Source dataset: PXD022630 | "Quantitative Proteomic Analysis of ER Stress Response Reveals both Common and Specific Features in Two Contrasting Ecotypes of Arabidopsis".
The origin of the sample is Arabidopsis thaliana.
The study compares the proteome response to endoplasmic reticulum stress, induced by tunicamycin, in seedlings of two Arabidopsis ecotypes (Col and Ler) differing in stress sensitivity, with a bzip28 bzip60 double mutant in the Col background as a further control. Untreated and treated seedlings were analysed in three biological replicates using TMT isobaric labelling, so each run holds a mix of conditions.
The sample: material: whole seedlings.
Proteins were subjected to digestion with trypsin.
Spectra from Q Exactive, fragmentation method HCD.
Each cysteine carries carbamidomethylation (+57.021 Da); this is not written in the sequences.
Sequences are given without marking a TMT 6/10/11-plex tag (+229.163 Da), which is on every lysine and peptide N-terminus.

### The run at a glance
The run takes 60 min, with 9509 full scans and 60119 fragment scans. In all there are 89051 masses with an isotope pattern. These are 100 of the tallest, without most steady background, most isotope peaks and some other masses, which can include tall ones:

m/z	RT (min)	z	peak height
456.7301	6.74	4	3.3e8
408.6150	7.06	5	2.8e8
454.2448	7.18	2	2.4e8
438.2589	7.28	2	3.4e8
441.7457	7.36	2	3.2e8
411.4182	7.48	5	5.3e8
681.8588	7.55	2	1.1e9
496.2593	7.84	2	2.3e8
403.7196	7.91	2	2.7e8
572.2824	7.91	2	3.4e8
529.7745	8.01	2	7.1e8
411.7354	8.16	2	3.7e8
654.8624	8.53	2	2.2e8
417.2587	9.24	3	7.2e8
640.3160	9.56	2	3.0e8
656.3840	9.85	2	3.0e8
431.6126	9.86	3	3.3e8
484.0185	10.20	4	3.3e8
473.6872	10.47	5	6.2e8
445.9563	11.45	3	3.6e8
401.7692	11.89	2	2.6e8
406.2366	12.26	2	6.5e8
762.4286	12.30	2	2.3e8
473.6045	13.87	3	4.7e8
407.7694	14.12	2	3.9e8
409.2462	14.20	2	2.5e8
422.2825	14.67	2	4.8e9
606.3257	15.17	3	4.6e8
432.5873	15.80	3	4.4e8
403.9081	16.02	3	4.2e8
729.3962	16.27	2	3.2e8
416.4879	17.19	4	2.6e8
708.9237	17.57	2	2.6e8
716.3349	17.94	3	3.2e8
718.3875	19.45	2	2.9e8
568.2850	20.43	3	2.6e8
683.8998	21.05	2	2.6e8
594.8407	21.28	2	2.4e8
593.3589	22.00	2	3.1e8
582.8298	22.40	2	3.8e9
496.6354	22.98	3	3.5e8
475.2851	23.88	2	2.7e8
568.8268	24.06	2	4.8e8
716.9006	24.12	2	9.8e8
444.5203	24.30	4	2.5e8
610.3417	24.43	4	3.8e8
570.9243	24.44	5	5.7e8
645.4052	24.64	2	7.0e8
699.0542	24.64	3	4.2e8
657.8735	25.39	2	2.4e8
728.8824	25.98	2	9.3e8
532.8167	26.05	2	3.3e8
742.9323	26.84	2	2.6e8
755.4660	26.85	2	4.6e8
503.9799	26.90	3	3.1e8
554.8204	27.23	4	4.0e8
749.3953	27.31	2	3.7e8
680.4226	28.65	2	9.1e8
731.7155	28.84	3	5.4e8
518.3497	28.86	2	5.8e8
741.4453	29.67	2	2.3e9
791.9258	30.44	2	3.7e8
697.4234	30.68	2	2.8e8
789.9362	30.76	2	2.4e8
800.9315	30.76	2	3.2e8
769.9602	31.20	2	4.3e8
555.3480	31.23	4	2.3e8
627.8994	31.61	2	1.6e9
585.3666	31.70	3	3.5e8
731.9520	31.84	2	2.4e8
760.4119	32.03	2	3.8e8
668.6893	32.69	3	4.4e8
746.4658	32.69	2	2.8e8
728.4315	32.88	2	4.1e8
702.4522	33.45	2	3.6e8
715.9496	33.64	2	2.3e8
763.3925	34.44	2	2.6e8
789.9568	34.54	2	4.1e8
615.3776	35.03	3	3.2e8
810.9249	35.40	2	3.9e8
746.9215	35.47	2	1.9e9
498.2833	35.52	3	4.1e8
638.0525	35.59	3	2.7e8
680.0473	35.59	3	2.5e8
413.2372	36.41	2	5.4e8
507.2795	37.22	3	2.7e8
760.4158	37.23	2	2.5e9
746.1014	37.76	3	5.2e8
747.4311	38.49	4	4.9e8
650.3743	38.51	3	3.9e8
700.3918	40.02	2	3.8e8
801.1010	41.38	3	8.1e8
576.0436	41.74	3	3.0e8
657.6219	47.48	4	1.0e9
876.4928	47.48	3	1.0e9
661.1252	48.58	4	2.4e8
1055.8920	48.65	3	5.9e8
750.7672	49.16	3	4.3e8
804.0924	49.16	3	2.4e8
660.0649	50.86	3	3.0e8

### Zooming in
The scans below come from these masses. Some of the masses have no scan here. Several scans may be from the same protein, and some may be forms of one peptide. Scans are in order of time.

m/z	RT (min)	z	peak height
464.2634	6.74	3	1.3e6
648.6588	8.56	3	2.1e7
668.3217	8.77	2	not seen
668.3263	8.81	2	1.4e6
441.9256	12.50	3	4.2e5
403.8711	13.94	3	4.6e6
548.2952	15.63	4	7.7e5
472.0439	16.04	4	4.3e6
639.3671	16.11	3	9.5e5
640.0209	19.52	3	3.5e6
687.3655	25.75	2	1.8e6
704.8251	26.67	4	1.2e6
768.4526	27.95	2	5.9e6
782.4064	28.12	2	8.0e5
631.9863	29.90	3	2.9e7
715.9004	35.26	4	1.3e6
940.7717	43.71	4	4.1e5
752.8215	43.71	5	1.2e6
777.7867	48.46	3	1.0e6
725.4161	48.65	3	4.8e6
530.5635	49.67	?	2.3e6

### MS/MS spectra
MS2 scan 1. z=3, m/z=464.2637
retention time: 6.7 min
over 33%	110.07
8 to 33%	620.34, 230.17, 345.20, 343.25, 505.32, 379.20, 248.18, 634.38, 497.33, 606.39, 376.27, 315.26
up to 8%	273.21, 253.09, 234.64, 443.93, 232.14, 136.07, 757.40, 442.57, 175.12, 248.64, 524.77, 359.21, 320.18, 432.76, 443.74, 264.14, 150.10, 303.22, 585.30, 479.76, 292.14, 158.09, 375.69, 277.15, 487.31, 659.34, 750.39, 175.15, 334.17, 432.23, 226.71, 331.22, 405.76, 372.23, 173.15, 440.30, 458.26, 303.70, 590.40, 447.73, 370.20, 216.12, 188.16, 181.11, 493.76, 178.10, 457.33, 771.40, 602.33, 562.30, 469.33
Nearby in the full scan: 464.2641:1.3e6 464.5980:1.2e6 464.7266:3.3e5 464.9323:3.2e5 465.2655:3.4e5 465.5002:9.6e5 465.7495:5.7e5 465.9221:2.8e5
Peak assignments: H immonium at 110.07; y3+ at 620.34; tag ion at 230.17; b1+ at 343.25; y2+ at 505.32; y4++ at 379.20; b4+ at 634.38; b3+ at 497.33; a4+ at 606.39; y1+ at 376.27; a1+ at 315.26; internal-HD at 253.09; y4+ at 757.40; y7++ at 524.77; b6++ at 443.74; internal-PGH at 292.14; y2-H2O+ at 487.31; b2+ at 440.30; precursor-H2O+++ at 458.26; y5++ at 447.73; y4-H2O++ at 370.20; y3-H2O+ at 602.33; a3+ at 469.33
Call: LPGHHDEK
Est. probability: 99%

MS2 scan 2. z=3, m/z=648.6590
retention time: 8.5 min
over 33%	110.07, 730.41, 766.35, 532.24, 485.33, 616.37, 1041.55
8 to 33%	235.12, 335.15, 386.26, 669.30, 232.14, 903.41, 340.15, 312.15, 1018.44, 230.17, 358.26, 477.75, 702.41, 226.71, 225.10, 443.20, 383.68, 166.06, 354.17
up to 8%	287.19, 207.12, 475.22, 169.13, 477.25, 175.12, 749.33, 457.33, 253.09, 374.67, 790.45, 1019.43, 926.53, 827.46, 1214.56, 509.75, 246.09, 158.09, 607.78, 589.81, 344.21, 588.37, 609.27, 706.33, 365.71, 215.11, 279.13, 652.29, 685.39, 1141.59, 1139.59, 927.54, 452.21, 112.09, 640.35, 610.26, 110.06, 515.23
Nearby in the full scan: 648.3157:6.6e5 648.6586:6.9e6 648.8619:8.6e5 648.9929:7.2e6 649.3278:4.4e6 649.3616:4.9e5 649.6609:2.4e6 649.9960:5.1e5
Peak assignments: H immonium at 110.07; b5+ at 730.41; y8+ at 766.35; y6+ at 532.24; b3+ at 485.33; b4+ at 616.37; b8+ at 1041.55; internal-HP at 235.12; y7++ at 335.15; b2+ at 386.26; y7+ at 669.30; y2+ at 232.14; y9+ at 903.41; internal-PVD at 312.15; y10+ at 1018.44; tag ion at 230.17; a2+ at 358.26; a5+ at 702.41; internal-DH-CO at 225.10; y9-H2O++ at 443.20; y8++ at 383.68; b1+ at 287.19; internal-HP-CO at 207.12; y5+ at 475.22; y1+ at 175.12; y8-NH3+ at 749.33; a3+ at 457.33; internal-DH at 253.09; y8-H2O++ at 374.67; b7+ at 926.53; b6+ at 827.46; y12+ at 1214.56; internal-MN at 246.09; y1-NH3+ at 158.09; y12++ at 607.78; b9++ at 589.81; a4+ at 588.37; y2-NH3+ at 215.11; b7+ 13C at 927.54; y9++ at 452.21; R-NH3 immonium at 112.09
Call: GVVMNPVDHPHGGGEGR
Est. probability: 99%

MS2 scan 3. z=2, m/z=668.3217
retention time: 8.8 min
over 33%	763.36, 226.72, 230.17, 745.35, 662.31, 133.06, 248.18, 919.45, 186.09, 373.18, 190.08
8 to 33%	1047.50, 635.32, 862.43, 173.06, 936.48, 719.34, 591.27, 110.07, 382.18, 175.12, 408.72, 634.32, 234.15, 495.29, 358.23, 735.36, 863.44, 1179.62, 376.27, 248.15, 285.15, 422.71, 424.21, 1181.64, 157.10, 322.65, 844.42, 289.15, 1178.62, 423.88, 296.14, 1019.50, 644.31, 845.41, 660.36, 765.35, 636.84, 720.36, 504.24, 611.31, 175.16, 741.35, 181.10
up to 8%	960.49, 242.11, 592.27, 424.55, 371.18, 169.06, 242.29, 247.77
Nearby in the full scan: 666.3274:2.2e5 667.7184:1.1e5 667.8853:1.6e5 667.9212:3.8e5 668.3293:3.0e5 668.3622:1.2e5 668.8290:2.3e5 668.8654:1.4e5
Peak assignments: b5+ at 763.36; tag ion at 230.17; b5-H2O+ at 745.35; b4+ at 662.31; y1+ at 133.06; b7+ at 919.45; y2+ at 190.08; b8+ at 1047.50; b6+ at 862.43; y2-NH3+ at 173.06; b3+ at 591.27; a4+ at 634.32; a5+ at 735.36; b6+ 13C at 863.44; internal-VGQ at 285.15; b6-H2O+ at 844.42; y3+ at 289.15; a8+ at 1019.50; b2+ at 504.24; b3+ 13C at 592.27
Call: NCSATVGQVGN
Est. probability: 90%

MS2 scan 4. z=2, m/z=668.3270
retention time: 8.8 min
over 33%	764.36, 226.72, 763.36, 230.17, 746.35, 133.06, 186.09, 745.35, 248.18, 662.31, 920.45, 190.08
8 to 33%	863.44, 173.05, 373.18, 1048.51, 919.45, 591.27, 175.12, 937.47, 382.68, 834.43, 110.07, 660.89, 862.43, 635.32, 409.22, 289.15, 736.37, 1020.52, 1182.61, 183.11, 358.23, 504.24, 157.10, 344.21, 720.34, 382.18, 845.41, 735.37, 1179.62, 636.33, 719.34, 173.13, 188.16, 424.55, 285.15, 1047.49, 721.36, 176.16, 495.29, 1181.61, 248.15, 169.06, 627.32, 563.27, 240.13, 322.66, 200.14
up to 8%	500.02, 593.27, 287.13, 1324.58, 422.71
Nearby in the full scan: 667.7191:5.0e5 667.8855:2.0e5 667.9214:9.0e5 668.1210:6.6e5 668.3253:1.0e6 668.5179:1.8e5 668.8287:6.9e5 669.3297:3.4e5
The same precursor as scan 3 and at about the same time. The peaks in common include that scan's b4+, b5+, b6+, b7+, b8+, y1+, y2+ and y3+.
Peak assignments: b5+ at 763.36; tag ion at 230.17; y1+ at 133.06; b5-H2O+ at 745.35; b4+ at 662.31; y2+ at 190.08; y2-NH3+ at 173.05; b7+ at 919.45; b3+ at 591.27; a6+ at 834.43; b6+ at 862.43; y3+ at 289.15; b2+ at 504.24; b1+ at 344.21; a5+ at 735.37; internal-VGQ at 285.15; b8+ at 1047.49; a3+ at 563.27
Call: NCSATVGQVGN
Est. probability: 99%

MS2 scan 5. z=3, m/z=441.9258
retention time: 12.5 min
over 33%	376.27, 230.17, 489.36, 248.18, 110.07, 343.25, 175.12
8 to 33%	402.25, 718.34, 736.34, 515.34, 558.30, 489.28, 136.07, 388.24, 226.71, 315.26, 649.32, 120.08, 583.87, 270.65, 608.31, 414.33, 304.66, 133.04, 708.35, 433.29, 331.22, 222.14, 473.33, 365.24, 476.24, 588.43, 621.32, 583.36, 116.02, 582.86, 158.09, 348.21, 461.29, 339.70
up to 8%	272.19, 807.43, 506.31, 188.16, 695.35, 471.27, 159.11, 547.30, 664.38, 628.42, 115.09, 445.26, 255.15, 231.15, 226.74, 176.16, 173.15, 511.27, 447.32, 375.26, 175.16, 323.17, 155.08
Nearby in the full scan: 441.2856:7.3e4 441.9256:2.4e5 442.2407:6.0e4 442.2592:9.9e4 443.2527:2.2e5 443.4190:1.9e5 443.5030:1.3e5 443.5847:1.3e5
Peak assignments: y1+ at 376.27; tag ion at 230.17; y2+ at 489.36; b5-H2O+ at 718.34; b5+ at 736.34; b3+ at 489.28; b2+ at 388.24; b4+ at 649.32; C(cam) immonium at 133.04; a5+ at 708.35; b1+ at 331.22; y3+ at 588.43; a4+ at 621.32; a3+ at 461.29; b3-H2O+ at 471.27
Call: TGTCSVIK
Est. probability: 99%

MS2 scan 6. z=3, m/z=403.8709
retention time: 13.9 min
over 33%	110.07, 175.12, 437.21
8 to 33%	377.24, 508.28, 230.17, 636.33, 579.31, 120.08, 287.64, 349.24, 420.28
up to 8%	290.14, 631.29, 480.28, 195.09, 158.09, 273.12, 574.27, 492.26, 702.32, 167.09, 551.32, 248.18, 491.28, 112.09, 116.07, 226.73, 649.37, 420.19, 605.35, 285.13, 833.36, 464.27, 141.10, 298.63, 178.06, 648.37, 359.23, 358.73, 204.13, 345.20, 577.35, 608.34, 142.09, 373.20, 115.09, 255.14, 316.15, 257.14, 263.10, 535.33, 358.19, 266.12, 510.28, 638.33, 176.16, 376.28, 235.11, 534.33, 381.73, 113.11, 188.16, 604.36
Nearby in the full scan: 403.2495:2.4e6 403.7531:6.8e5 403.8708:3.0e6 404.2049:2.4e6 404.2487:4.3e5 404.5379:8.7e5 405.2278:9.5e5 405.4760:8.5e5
Peak assignments: H immonium at 110.07; y1+ at 175.12; y3+ at 437.21; b1+ at 377.24; b2+ at 508.28; tag ion at 230.17; b4+ at 636.33; b3+ at 579.31; F immonium at 120.08; y4++ at 287.64; a1+ at 349.24; y2+ at 290.14; y5+ at 631.29; a2+ at 480.28; internal-GH at 195.09; y1-NH3+ at 158.09; y2-NH3+ at 273.12; y4+ at 574.27; y6+ at 702.32; internal-GH-CO at 167.09; a3+ at 551.32; R-NH3 immonium at 112.09; internal-HF at 285.13; y7+ at 833.36; a4+ at 608.34; y5++ at 316.15; internal-HF-CO at 257.14; internal-FD at 263.10; internal-AGH at 266.12; internal-FD-CO at 235.11
Call: FMAGHFDR
Est. probability: 99%

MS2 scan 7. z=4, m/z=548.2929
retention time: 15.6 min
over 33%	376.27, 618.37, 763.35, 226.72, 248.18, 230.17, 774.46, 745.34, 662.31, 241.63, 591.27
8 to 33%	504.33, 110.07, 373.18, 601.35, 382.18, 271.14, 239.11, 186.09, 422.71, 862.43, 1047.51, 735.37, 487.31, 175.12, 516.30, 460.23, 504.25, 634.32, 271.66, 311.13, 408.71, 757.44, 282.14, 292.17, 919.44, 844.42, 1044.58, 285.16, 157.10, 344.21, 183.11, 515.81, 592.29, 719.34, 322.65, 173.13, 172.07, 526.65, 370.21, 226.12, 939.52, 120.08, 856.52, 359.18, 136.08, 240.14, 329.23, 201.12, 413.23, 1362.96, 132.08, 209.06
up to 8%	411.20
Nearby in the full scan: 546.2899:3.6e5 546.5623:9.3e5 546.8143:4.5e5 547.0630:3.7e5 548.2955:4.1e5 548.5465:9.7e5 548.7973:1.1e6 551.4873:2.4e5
Compared with scan 4, the neutral mass is about 854.50 Da heavier. Recurring here: scan 4's b1+, b2+, b3+, b4+, b5+, b6+, b7+ and b8+. Shifted by that mass: scan 4's y2+ to 1044.58 (y8+ here).
Peak assignments: y1+ at 376.27; y3+ at 618.37; b5+ at 763.35; tag ion at 230.17; y5+ at 774.46; b5-H2O+ at 745.34; b4+ at 662.31; b3+ at 591.27; y2+ at 504.33; y3-NH3+ at 601.35; internal-VGN at 271.14; internal-GQ at 186.09; b6+ at 862.43; b8+ at 1047.51; a5+ at 735.37; y2-NH3+ at 487.31; b2+ at 504.25; a4+ at 634.32; y5-NH3+ at 757.44; b7+ at 919.44; b6-H2O+ at 844.42; y8+ at 1044.58; internal-VGQ at 285.16; internal-VG at 157.10; b1+ at 344.21; internal-TV-H2O at 183.11; internal-TV-CO at 173.13; internal-GN at 172.07; internal-VGNV at 370.21; y6-NH3+ at 856.52; internal-TV at 201.12
Call: NCSATVGQVGNVGVNQK
Est. probability: 90%

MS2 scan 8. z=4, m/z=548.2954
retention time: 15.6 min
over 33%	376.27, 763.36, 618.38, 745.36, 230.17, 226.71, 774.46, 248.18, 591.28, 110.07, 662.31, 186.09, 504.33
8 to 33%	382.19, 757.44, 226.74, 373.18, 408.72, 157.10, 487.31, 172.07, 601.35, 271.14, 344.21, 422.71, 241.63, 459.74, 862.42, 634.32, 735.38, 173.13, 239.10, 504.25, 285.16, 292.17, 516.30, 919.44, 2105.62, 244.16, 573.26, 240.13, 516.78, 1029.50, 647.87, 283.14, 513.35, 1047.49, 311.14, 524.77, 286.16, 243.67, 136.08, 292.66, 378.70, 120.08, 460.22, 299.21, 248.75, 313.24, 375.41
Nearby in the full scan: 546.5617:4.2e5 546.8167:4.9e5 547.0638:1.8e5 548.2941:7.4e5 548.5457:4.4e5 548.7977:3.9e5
Same precursor as scan 7 and at about the same time. Shared peaks include that scan's b5+, b6+, b7+, b8+, y1+, y2+, y3+ and y5+.
Peak assignments: y1+ at 376.27; b5+ at 763.36; y3+ at 618.38; b5-H2O+ at 745.36; tag ion at 230.17; y5+ at 774.46; b3+ at 591.28; b4+ at 662.31; internal-GQ at 186.09; y2+ at 504.33; y5-NH3+ at 757.44; internal-VG at 157.10; y2-NH3+ at 487.31; internal-GN at 172.07; y3-NH3+ at 601.35; internal-VGN at 271.14; b1+ at 344.21; b6+ at 862.42; a4+ at 634.32; b2+ at 504.25; internal-VGQ at 285.16; b7+ at 919.44; y2-NH3++ at 244.16; b3-H2O+ at 573.26; b8-H2O+ at 1029.50; b8+ at 1047.49
Call: NCSATVGQVGNVGVNQK
Est. probability: 99%

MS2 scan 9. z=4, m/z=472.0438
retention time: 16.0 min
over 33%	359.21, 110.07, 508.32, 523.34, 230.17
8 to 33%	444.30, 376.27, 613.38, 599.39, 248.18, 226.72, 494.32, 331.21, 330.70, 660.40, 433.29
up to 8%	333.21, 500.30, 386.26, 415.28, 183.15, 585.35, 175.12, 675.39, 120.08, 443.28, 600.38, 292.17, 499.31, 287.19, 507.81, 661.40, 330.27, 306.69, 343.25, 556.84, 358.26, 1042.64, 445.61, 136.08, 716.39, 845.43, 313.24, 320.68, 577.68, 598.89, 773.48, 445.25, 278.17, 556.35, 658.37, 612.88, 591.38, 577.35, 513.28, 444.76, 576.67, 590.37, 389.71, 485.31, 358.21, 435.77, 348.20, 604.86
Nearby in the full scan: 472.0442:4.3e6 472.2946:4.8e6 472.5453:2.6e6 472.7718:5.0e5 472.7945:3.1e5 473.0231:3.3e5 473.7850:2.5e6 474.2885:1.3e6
Peak assignments: H immonium at 110.07; b7++ at 508.32; y2+ at 523.34; tag ion at 230.17; y1+ at 376.27; b9++ at 613.38; y3++ at 330.70; y3+ at 660.40; b4+ at 500.30; b2+ at 386.26; a3+ at 415.28; F immonium at 120.08; b3+ at 443.28; b7-H2O++ at 499.31; b1+ at 287.19; y3+ 13C at 661.40; b8++ at 556.84; a2+ at 358.26; y4+ at 773.48; b6+ at 658.37; y5++ at 435.77; internal-PLH at 348.20
Call: GVGGTGKPLHFK
Est. probability: 99%

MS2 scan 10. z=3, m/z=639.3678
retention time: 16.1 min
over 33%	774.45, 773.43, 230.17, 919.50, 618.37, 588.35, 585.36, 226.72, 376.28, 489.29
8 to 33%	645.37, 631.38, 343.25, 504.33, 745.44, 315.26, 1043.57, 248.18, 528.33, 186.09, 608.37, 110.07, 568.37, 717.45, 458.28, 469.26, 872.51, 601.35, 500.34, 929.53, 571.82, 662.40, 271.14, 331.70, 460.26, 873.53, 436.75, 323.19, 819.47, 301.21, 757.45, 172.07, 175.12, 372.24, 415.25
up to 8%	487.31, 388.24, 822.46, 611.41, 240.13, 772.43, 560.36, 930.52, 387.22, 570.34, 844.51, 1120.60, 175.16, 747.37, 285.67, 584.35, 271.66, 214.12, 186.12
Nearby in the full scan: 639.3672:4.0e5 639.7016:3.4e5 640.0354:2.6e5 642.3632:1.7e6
Compared with scan 7, the neutral mass is about 274.06 Da lighter. Recurring here: scan 7's y1+, y2+, y3+ and y5+. Moved by the same mass: scan 7's b5+ to 489.29 (b3+ here), b6+ to 588.35 (b4+ here), b7+ to 645.37 (b5+ here), b8+ to 773.43 (b6+ here).
Peak assignments: y5+ at 774.45; b6+ at 773.43; tag ion at 230.17; y3+ at 618.37; b4+ at 588.35; y1+ at 376.28; b3+ at 489.29; b5+ at 645.37; y2+ at 504.33; a6+ at 745.44; b9+ at 1043.57; internal-GQ at 186.09; y4+ at 717.45; b7+ at 872.51; y3-NH3+ at 601.35; b8+ at 929.53; internal-VGN at 271.14; y6+ at 873.53; y5-NH3+ at 757.45; internal-GN at 172.07; y2-NH3+ at 487.31; b2+ at 388.24; a4+ at 560.36; b8+ 13C at 930.52; b4-H2O+ at 570.34; a7+ at 844.51; internal-NV at 214.12; internal-NV-CO at 186.12
Call: SATVGQVGNVGVNQK
Est. probability: 99%

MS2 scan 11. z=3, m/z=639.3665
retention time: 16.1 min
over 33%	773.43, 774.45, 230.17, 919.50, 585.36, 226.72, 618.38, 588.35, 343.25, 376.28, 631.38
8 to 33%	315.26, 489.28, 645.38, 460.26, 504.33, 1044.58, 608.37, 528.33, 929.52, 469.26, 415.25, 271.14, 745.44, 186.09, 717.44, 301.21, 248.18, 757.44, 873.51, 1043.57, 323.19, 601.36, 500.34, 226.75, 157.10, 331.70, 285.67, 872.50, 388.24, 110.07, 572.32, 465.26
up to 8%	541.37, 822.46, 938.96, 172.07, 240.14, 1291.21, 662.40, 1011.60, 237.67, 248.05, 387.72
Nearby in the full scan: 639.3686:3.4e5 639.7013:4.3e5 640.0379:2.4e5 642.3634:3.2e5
Same precursor as scan 10 and at about the same time. Shared peaks include that scan's b8+, b9+, y1+, y2+, y3+, y4+, y5+ and y6+.
Peak assignments: b6+ at 773.43; y5+ at 774.45; tag ion at 230.17; y3+ at 618.38; b4+ at 588.35; y1+ at 376.28; b3+ at 489.28; b5+ at 645.38; y2+ at 504.33; y8+ at 1044.58; b8+ at 929.52; internal-VGN at 271.14; a6+ at 745.44; internal-GQ at 186.09; y4+ at 717.44; y5-NH3+ at 757.44; y6+ at 873.51; b9+ at 1043.57; y3-NH3+ at 601.36; internal-VG at 157.10; b7+ at 872.50; b2+ at 388.24; y9++ at 572.32; internal-GN at 172.07
Call: SATVGQVGNVGVNQK
Est. probability: 99%

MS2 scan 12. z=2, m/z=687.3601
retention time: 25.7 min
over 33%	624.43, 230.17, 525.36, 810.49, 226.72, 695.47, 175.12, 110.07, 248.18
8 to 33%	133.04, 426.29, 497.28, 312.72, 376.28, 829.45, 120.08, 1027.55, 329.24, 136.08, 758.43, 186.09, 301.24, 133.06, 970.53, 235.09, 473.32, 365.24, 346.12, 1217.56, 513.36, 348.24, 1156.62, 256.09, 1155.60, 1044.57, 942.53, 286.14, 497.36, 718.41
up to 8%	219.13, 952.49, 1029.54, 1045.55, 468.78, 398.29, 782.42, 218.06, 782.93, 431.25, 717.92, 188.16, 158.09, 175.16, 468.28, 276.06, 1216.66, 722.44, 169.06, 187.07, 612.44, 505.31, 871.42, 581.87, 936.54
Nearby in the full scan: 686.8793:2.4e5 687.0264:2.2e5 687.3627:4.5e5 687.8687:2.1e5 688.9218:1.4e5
Peak assignments: b4+ at 624.43; tag ion at 230.17; b3+ at 525.36; b6+ at 810.49; b5+ at 695.47; C(cam) immonium at 133.04; b2+ at 426.29; b8+ at 1027.55; b7+ at 970.53; internal-CGQ at 346.12; b9+ 13C at 1156.62; b9+ at 1155.60; a7+ at 942.53; internal-VAD at 286.14; a3+ at 497.36; y2+ at 219.13; a2+ at 398.29
Call: PVVVADCGQLS
Est. probability: 90%

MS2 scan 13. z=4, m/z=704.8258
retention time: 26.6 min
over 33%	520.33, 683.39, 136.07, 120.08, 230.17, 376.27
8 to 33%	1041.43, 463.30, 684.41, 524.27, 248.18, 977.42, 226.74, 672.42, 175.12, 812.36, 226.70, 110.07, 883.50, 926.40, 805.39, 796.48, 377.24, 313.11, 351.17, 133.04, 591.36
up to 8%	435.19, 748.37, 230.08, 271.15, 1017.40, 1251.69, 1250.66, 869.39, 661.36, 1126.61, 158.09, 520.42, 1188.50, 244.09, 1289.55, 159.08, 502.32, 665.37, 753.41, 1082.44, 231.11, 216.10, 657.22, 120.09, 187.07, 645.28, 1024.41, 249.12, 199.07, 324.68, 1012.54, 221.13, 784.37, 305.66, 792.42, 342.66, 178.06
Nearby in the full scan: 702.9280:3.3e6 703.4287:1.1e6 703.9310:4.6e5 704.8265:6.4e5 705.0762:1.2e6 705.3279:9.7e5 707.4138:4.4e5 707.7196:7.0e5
Peak assignments: y3+ at 520.33; y4+ at 683.39; Y immonium at 136.07; F immonium at 120.08; tag ion at 230.17; y1+ at 376.27; b7+ at 1041.43; y2+ at 463.30; b2+ at 524.27; b7-CH4SO+ at 977.42; b4+ at 812.36; y6+ at 883.50; b6+ at 926.40; b5-CH4SO+ at 805.39; y5+ at 796.48; b1+ at 377.24; C(cam) immonium at 133.04; b4-CH4SO+ at 748.37; internal-GGD at 230.08; b5+ at 869.39; y9+ at 1126.61; b8+ at 1188.50; internal-AGN(deam) at 244.09; b9+ at 1289.55; internal-GT at 159.08; y3-H2O+ at 502.32; y4-H2O+ at 665.37; internal-FT-H2O at 231.11; internal-GTG at 216.10; internal-GE at 187.07; b7-NH3+ at 1024.41; internal-FT at 249.12; y7+ at 1012.54; internal-FT-CO at 221.13; a4+ at 784.37
Call: FM(ox)CQGGDFTAGN(deam)GTGGESIYGSK
Est. probability: 85%
Also possible: none of these, 15%

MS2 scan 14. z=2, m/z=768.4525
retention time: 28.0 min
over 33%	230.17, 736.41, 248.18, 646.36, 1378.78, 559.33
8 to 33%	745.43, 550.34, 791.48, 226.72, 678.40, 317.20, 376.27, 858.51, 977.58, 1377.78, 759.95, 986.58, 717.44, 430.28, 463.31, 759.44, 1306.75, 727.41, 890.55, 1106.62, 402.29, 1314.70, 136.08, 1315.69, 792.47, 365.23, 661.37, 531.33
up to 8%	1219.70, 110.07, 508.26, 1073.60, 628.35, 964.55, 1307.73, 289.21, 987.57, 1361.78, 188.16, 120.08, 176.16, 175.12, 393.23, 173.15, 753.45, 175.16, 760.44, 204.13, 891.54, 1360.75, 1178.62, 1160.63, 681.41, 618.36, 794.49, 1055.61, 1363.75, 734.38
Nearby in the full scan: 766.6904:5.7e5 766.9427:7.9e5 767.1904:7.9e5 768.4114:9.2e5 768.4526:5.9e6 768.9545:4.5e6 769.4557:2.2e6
Peak assignments: tag ion at 230.17; b4+ at 646.36; b3+ at 559.33; b5+ at 745.43; y3+ at 550.34; y5+ at 791.48; y4+ at 678.40; b1+ at 317.20; y1+ at 376.27; b6+ at 858.51; y7+ at 977.58; precursor-NH3++ at 759.95; b7+ at 986.58; a5+ at 717.44; b2+ at 430.28; y2+ at 463.31; precursor-H2O++ at 759.44; b5-H2O+ at 727.41; y6+ at 890.55; y8+ at 1106.62; a2+ at 402.29; y4-NH3+ at 661.37; a3+ at 531.33; y9+ at 1219.70; b8+ at 1073.60; b4-H2O+ at 628.35; a1+ at 289.21; b7+ 13C at 987.57; precursor-NH3++ 13C at 760.44; y6+ 13C at 891.54; b9+ at 1160.63; a4+ at 618.36; b8-H2O+ at 1055.61
Call: SLESVLQSSK
Est. probability: 99%

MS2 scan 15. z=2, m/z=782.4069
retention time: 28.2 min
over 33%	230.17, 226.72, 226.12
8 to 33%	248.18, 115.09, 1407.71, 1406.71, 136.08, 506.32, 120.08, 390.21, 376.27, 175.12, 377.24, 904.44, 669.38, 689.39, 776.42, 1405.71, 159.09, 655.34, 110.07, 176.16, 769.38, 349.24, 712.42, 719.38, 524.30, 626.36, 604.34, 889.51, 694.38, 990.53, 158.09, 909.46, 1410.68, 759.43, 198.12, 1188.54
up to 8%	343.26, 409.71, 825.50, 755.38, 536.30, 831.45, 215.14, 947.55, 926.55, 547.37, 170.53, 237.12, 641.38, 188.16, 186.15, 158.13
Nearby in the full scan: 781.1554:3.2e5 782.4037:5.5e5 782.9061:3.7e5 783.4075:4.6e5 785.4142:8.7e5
Peak assignments: tag ion at 230.17; F immonium at 120.08; y1+ at 376.27; b1+ at 377.24; b3+ at 655.34; b4+ at 769.38; a1+ at 349.24; b2+ at 524.30; y4+ at 694.38; y6+ at 909.46; b8+ at 1188.54; y2+ at 536.30
Call: FFMNTGTCK
Est. probability: 99%

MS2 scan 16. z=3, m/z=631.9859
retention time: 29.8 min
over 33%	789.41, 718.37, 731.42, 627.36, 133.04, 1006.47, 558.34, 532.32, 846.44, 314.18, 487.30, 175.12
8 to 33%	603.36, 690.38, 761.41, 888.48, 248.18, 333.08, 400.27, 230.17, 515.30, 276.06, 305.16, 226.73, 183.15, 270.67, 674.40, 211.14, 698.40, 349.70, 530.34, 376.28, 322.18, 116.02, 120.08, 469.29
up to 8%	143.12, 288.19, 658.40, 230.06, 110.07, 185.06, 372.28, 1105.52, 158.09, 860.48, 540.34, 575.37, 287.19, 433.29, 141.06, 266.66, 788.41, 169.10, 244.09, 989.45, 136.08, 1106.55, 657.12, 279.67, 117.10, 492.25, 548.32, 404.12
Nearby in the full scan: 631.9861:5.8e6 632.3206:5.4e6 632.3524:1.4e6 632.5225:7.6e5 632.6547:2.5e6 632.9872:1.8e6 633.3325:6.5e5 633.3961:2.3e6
Peak assignments: b6+ at 789.41; b5+ at 718.37; y7+ at 731.42; C(cam) immonium at 133.04; y9+ at 1006.47; b4+ at 558.34; y4+ at 532.32; y8+ at 846.44; b3+ at 487.30; y1+ at 175.12; y5+ at 603.36; a5+ at 690.38; a6+ at 761.41; b7+ at 888.48; internal-CDG at 333.08; b2+ at 400.27; tag ion at 230.17; y4-NH3+ at 515.30; internal-CD at 276.06; y2-NH3+ at 305.16; internal-PI-CO at 183.15; y6+ at 674.40; internal-PI at 211.14; a4+ at 530.34; y2+ at 322.18; F immonium at 120.08; b3-H2O+ at 469.29; a2+ at 372.28; y1-NH3+ at 158.09; a7+ at 860.48; b4-H2O+ at 540.34; b1+ at 287.19; y4++ at 266.66; internal-AP at 169.10; internal-DGA at 244.09; y9-NH3+ at 989.45; internal-CDGA at 404.12
Call: GISACAVCDGAAPIFR
Est. probability: 99%

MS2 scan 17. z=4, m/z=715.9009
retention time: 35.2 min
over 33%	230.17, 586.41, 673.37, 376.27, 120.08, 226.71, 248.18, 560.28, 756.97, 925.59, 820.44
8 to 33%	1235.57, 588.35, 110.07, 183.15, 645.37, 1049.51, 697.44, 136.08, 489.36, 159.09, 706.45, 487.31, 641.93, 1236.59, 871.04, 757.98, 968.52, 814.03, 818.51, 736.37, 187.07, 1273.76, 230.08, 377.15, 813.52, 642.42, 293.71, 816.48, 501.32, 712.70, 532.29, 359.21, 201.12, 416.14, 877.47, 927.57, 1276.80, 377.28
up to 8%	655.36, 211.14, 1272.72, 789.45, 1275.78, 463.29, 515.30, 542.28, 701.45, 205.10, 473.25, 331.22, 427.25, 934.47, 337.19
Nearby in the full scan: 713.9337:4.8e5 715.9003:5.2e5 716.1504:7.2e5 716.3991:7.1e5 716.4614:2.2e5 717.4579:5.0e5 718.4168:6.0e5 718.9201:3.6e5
Peak assignments: tag ion at 230.17; y3+ at 586.41; b4+ at 673.37; y1+ at 376.27; F immonium at 120.08; b3+ at 560.28; y9++ at 756.97; y6+ at 925.59; b5+ at 820.44; b10+ at 1235.57; internal-TEK at 588.35; internal-PI-CO at 183.15; a4+ at 645.37; b8+ at 1049.51; y4-H2O+ at 697.44; y2+ at 489.36; y8++ at 706.45; internal-EK at 487.31; y7++ at 641.93; b10+ 13C at 1236.59; y11++ at 871.04; b14++ at 968.52; y10++ 13C at 814.03; internal-DA at 187.07; internal-GGD at 230.08; internal-FGGD at 377.15; y10++ at 813.52; y3++ at 293.71; a3+ at 532.29; b1+ at 359.21; internal-SL at 201.12; b6+ at 877.47; y1+ 13C at 377.28; b4-H2O+ at 655.36; internal-PI at 211.14; y6++ at 463.29; b3-H2O+ at 542.28; internal-FG at 205.10; b2+ at 473.25; a1+ at 331.22; b7+ at 934.47
Call: ENSLFGGDADITEKPIEPIK
Est. probability: 99%

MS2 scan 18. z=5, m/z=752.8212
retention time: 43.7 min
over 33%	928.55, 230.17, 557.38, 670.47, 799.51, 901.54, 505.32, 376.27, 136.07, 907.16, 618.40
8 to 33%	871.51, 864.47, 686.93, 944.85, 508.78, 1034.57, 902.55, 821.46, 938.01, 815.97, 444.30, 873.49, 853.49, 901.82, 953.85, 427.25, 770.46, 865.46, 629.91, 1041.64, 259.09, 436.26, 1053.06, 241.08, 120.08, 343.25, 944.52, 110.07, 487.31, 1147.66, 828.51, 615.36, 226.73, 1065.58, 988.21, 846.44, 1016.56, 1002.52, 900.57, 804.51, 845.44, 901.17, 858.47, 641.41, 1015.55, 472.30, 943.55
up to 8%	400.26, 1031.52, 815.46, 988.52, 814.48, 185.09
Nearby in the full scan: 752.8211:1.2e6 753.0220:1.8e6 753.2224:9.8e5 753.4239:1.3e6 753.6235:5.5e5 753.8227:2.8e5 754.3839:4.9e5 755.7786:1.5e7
Peak assignments: b6+ at 928.55; tag ion at 230.17; b3+ at 557.38; b4+ at 670.47; b5+ at 799.51; y2+ at 505.32; y1+ at 376.27; y17+++ at 907.16; y3+ at 618.40; y16+++ at 864.47; y8++ at 686.93; y18+++ at 944.85; y15+++ at 821.46; y12++ at 938.01; y10++ at 815.97; b2+ at 444.30; y11++ at 873.49; b18+++ at 953.85; y7++ at 629.91; b7+ at 1041.64; internal-EE at 259.09; y14++ at 1053.06; internal-EE-H2O at 241.08; b1+ at 343.25; y2-H2O+ at 487.31; b10++ at 828.51; internal-QEK at 615.36; b14++ at 1065.58; y13++ at 1002.52; a6+ at 900.57; internal-KPSV at 641.41; internal-NK at 472.30; b12++ at 943.55; internal-PS at 185.09
Call: ITLLEELQEKTEEDEENKPSVIEK
Est. probability: 99%

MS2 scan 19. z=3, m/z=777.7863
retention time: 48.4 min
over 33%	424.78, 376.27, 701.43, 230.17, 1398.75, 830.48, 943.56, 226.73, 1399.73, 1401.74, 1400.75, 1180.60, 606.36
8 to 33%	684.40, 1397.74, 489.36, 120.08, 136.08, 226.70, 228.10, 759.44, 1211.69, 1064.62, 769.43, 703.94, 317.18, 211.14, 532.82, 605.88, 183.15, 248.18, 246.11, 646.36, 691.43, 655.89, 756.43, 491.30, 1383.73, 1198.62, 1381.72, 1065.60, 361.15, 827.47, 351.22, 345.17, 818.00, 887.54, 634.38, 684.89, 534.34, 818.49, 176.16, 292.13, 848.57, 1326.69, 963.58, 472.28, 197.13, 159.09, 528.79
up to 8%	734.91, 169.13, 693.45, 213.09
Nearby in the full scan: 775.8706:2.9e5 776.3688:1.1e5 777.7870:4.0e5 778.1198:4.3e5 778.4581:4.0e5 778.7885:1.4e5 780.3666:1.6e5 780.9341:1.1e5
Peak assignments: y1+ at 376.27; y4+ at 701.43; tag ion at 230.17; b6+ at 830.48; b7+ at 943.56; y4-NH3+ at 684.40; y2+ at 489.36; Y immonium at 136.08; b5+ at 759.44; b4+ at 646.36; y4++ at 351.22; y6+ at 887.54
Call: LSESLALPIYQSVPDLK
Est. probability: 99%

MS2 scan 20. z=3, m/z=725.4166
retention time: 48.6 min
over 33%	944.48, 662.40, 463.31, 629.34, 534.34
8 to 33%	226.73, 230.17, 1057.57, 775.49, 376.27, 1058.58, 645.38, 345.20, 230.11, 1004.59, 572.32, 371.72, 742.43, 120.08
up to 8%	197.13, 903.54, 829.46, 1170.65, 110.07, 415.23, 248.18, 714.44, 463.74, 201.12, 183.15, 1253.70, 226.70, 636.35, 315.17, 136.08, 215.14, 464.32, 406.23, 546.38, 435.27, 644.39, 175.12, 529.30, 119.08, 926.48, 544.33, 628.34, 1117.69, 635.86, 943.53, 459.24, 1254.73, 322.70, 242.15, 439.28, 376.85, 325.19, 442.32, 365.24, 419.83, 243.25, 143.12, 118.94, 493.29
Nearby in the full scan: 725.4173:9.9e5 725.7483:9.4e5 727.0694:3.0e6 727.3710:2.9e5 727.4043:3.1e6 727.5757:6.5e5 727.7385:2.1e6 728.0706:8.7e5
Peak assignments: b8+ at 944.48; y4+ at 662.40; y2+ at 463.31; b5+ at 629.34; y3+ at 534.34; tag ion at 230.17; b9+ at 1057.57; y5+ at 775.49; y1+ at 376.27; b9+ 13C at 1058.58; y4-NH3+ at 645.38; b1+ at 345.20; internal-TQ at 230.11; y7+ at 1004.59; b4+ at 572.32; b6+ at 742.43; internal-IT-H2O at 197.13; y6+ at 903.54; b7+ at 829.46; b10+ at 1170.65; a6+ at 714.44; internal-LS at 201.12; internal-IT at 215.14; y2+ 13C at 464.32; y4-H2O+ at 644.39; b8-H2O+ at 926.48; a4+ at 544.33; b3+ at 459.24; y4-H2O++ at 322.70; internal-QI at 242.15
Call: N(deam)GGLGLSDIITQIQASK
Est. probability: 99%

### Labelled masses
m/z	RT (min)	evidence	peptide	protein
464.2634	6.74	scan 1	LPGHHDEK	COR47
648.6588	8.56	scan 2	GVVMNPVDHPHGGGEGR	rpl2-A
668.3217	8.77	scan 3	NCSATVGQVGN	rpl2-A
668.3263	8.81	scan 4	NCSATVGQVGN	rpl2-A
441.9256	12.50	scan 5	TGTCSVIK	Ribosomal protein L1p/L10e family (Q9LXT5)
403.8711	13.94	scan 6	FMAGHFDR	CLASP
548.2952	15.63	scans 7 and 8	NCSATVGQVGNVGVNQK	rpl2-A
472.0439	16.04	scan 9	GVGGTGKPLHFK	CYP18-3
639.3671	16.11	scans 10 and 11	SATVGQVGNVGVNQK	rpl2-A
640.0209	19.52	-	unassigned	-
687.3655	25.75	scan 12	PVVVADCGQLS	CYP18-3
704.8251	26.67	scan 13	FM(ox)CQGGDFTAGN(deam)GTGGESIYGSK	CYP18-3 (or a close relative)
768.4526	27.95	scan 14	SLESVLQSSK	CLASP
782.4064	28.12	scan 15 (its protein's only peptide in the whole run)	FFMNTGTCK	ZFN2 (or a close relative) (rests on one peptide)
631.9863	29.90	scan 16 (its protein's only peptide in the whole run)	GISACAVCDGAAPIFR	NTR1 (or a close relative) (rests on one peptide)
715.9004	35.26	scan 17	ENSLFGGDADITEKPIEPIK	CLASP
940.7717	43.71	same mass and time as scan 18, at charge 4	ITLLEELQEKTEEDEENKPSVIEK	COR47
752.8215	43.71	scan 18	ITLLEELQEKTEEDEENKPSVIEK	COR47
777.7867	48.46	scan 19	LSESLALPIYQSVPDLK	Ribosomal protein L1p/L10e family (Q9LXT5)
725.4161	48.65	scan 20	N(deam)GGLGLSDIITQIQASK	CLASP
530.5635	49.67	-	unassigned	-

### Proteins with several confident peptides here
- Scans 1 and 18: 2 peptides of Dehydrin COR47 (COR47, P31168). These scans cover residues 80-103 and 194-201 of its 265 residues.
- Scans 2, 3, 4, 7, 8, 10 and 11: 4 peptides of Large ribosomal subunit protein uL2cz/uL2cy (rpl2-A, P56791). These scans cover residues 185-201 and 220-236 of its 274 residues.
- Scans 5 and 19: 2 peptides of Ribosomal protein L1p/L10e family (T20N10_10, Q9LXT5). These scans cover residues 203-210 and 250-266 of its 446 residues.
- Scans 6, 14, 17 and 20: 4 peptides of CLIP-associated protein (CLASP, Q8RWY6). These scans cover residues 257-276, 576-585, 657-673 and 721-728 of its 1439 residues.
- Scans 9, 12 and 13: 3 peptides of Peptidyl-prolyl cis-trans isomerase CYP18-3 (CYP18-3, P34790). These scans cover residues 45-56, 67-89 and 162-172 of its 172 residues. 1 of the peptides could also come from a close relative.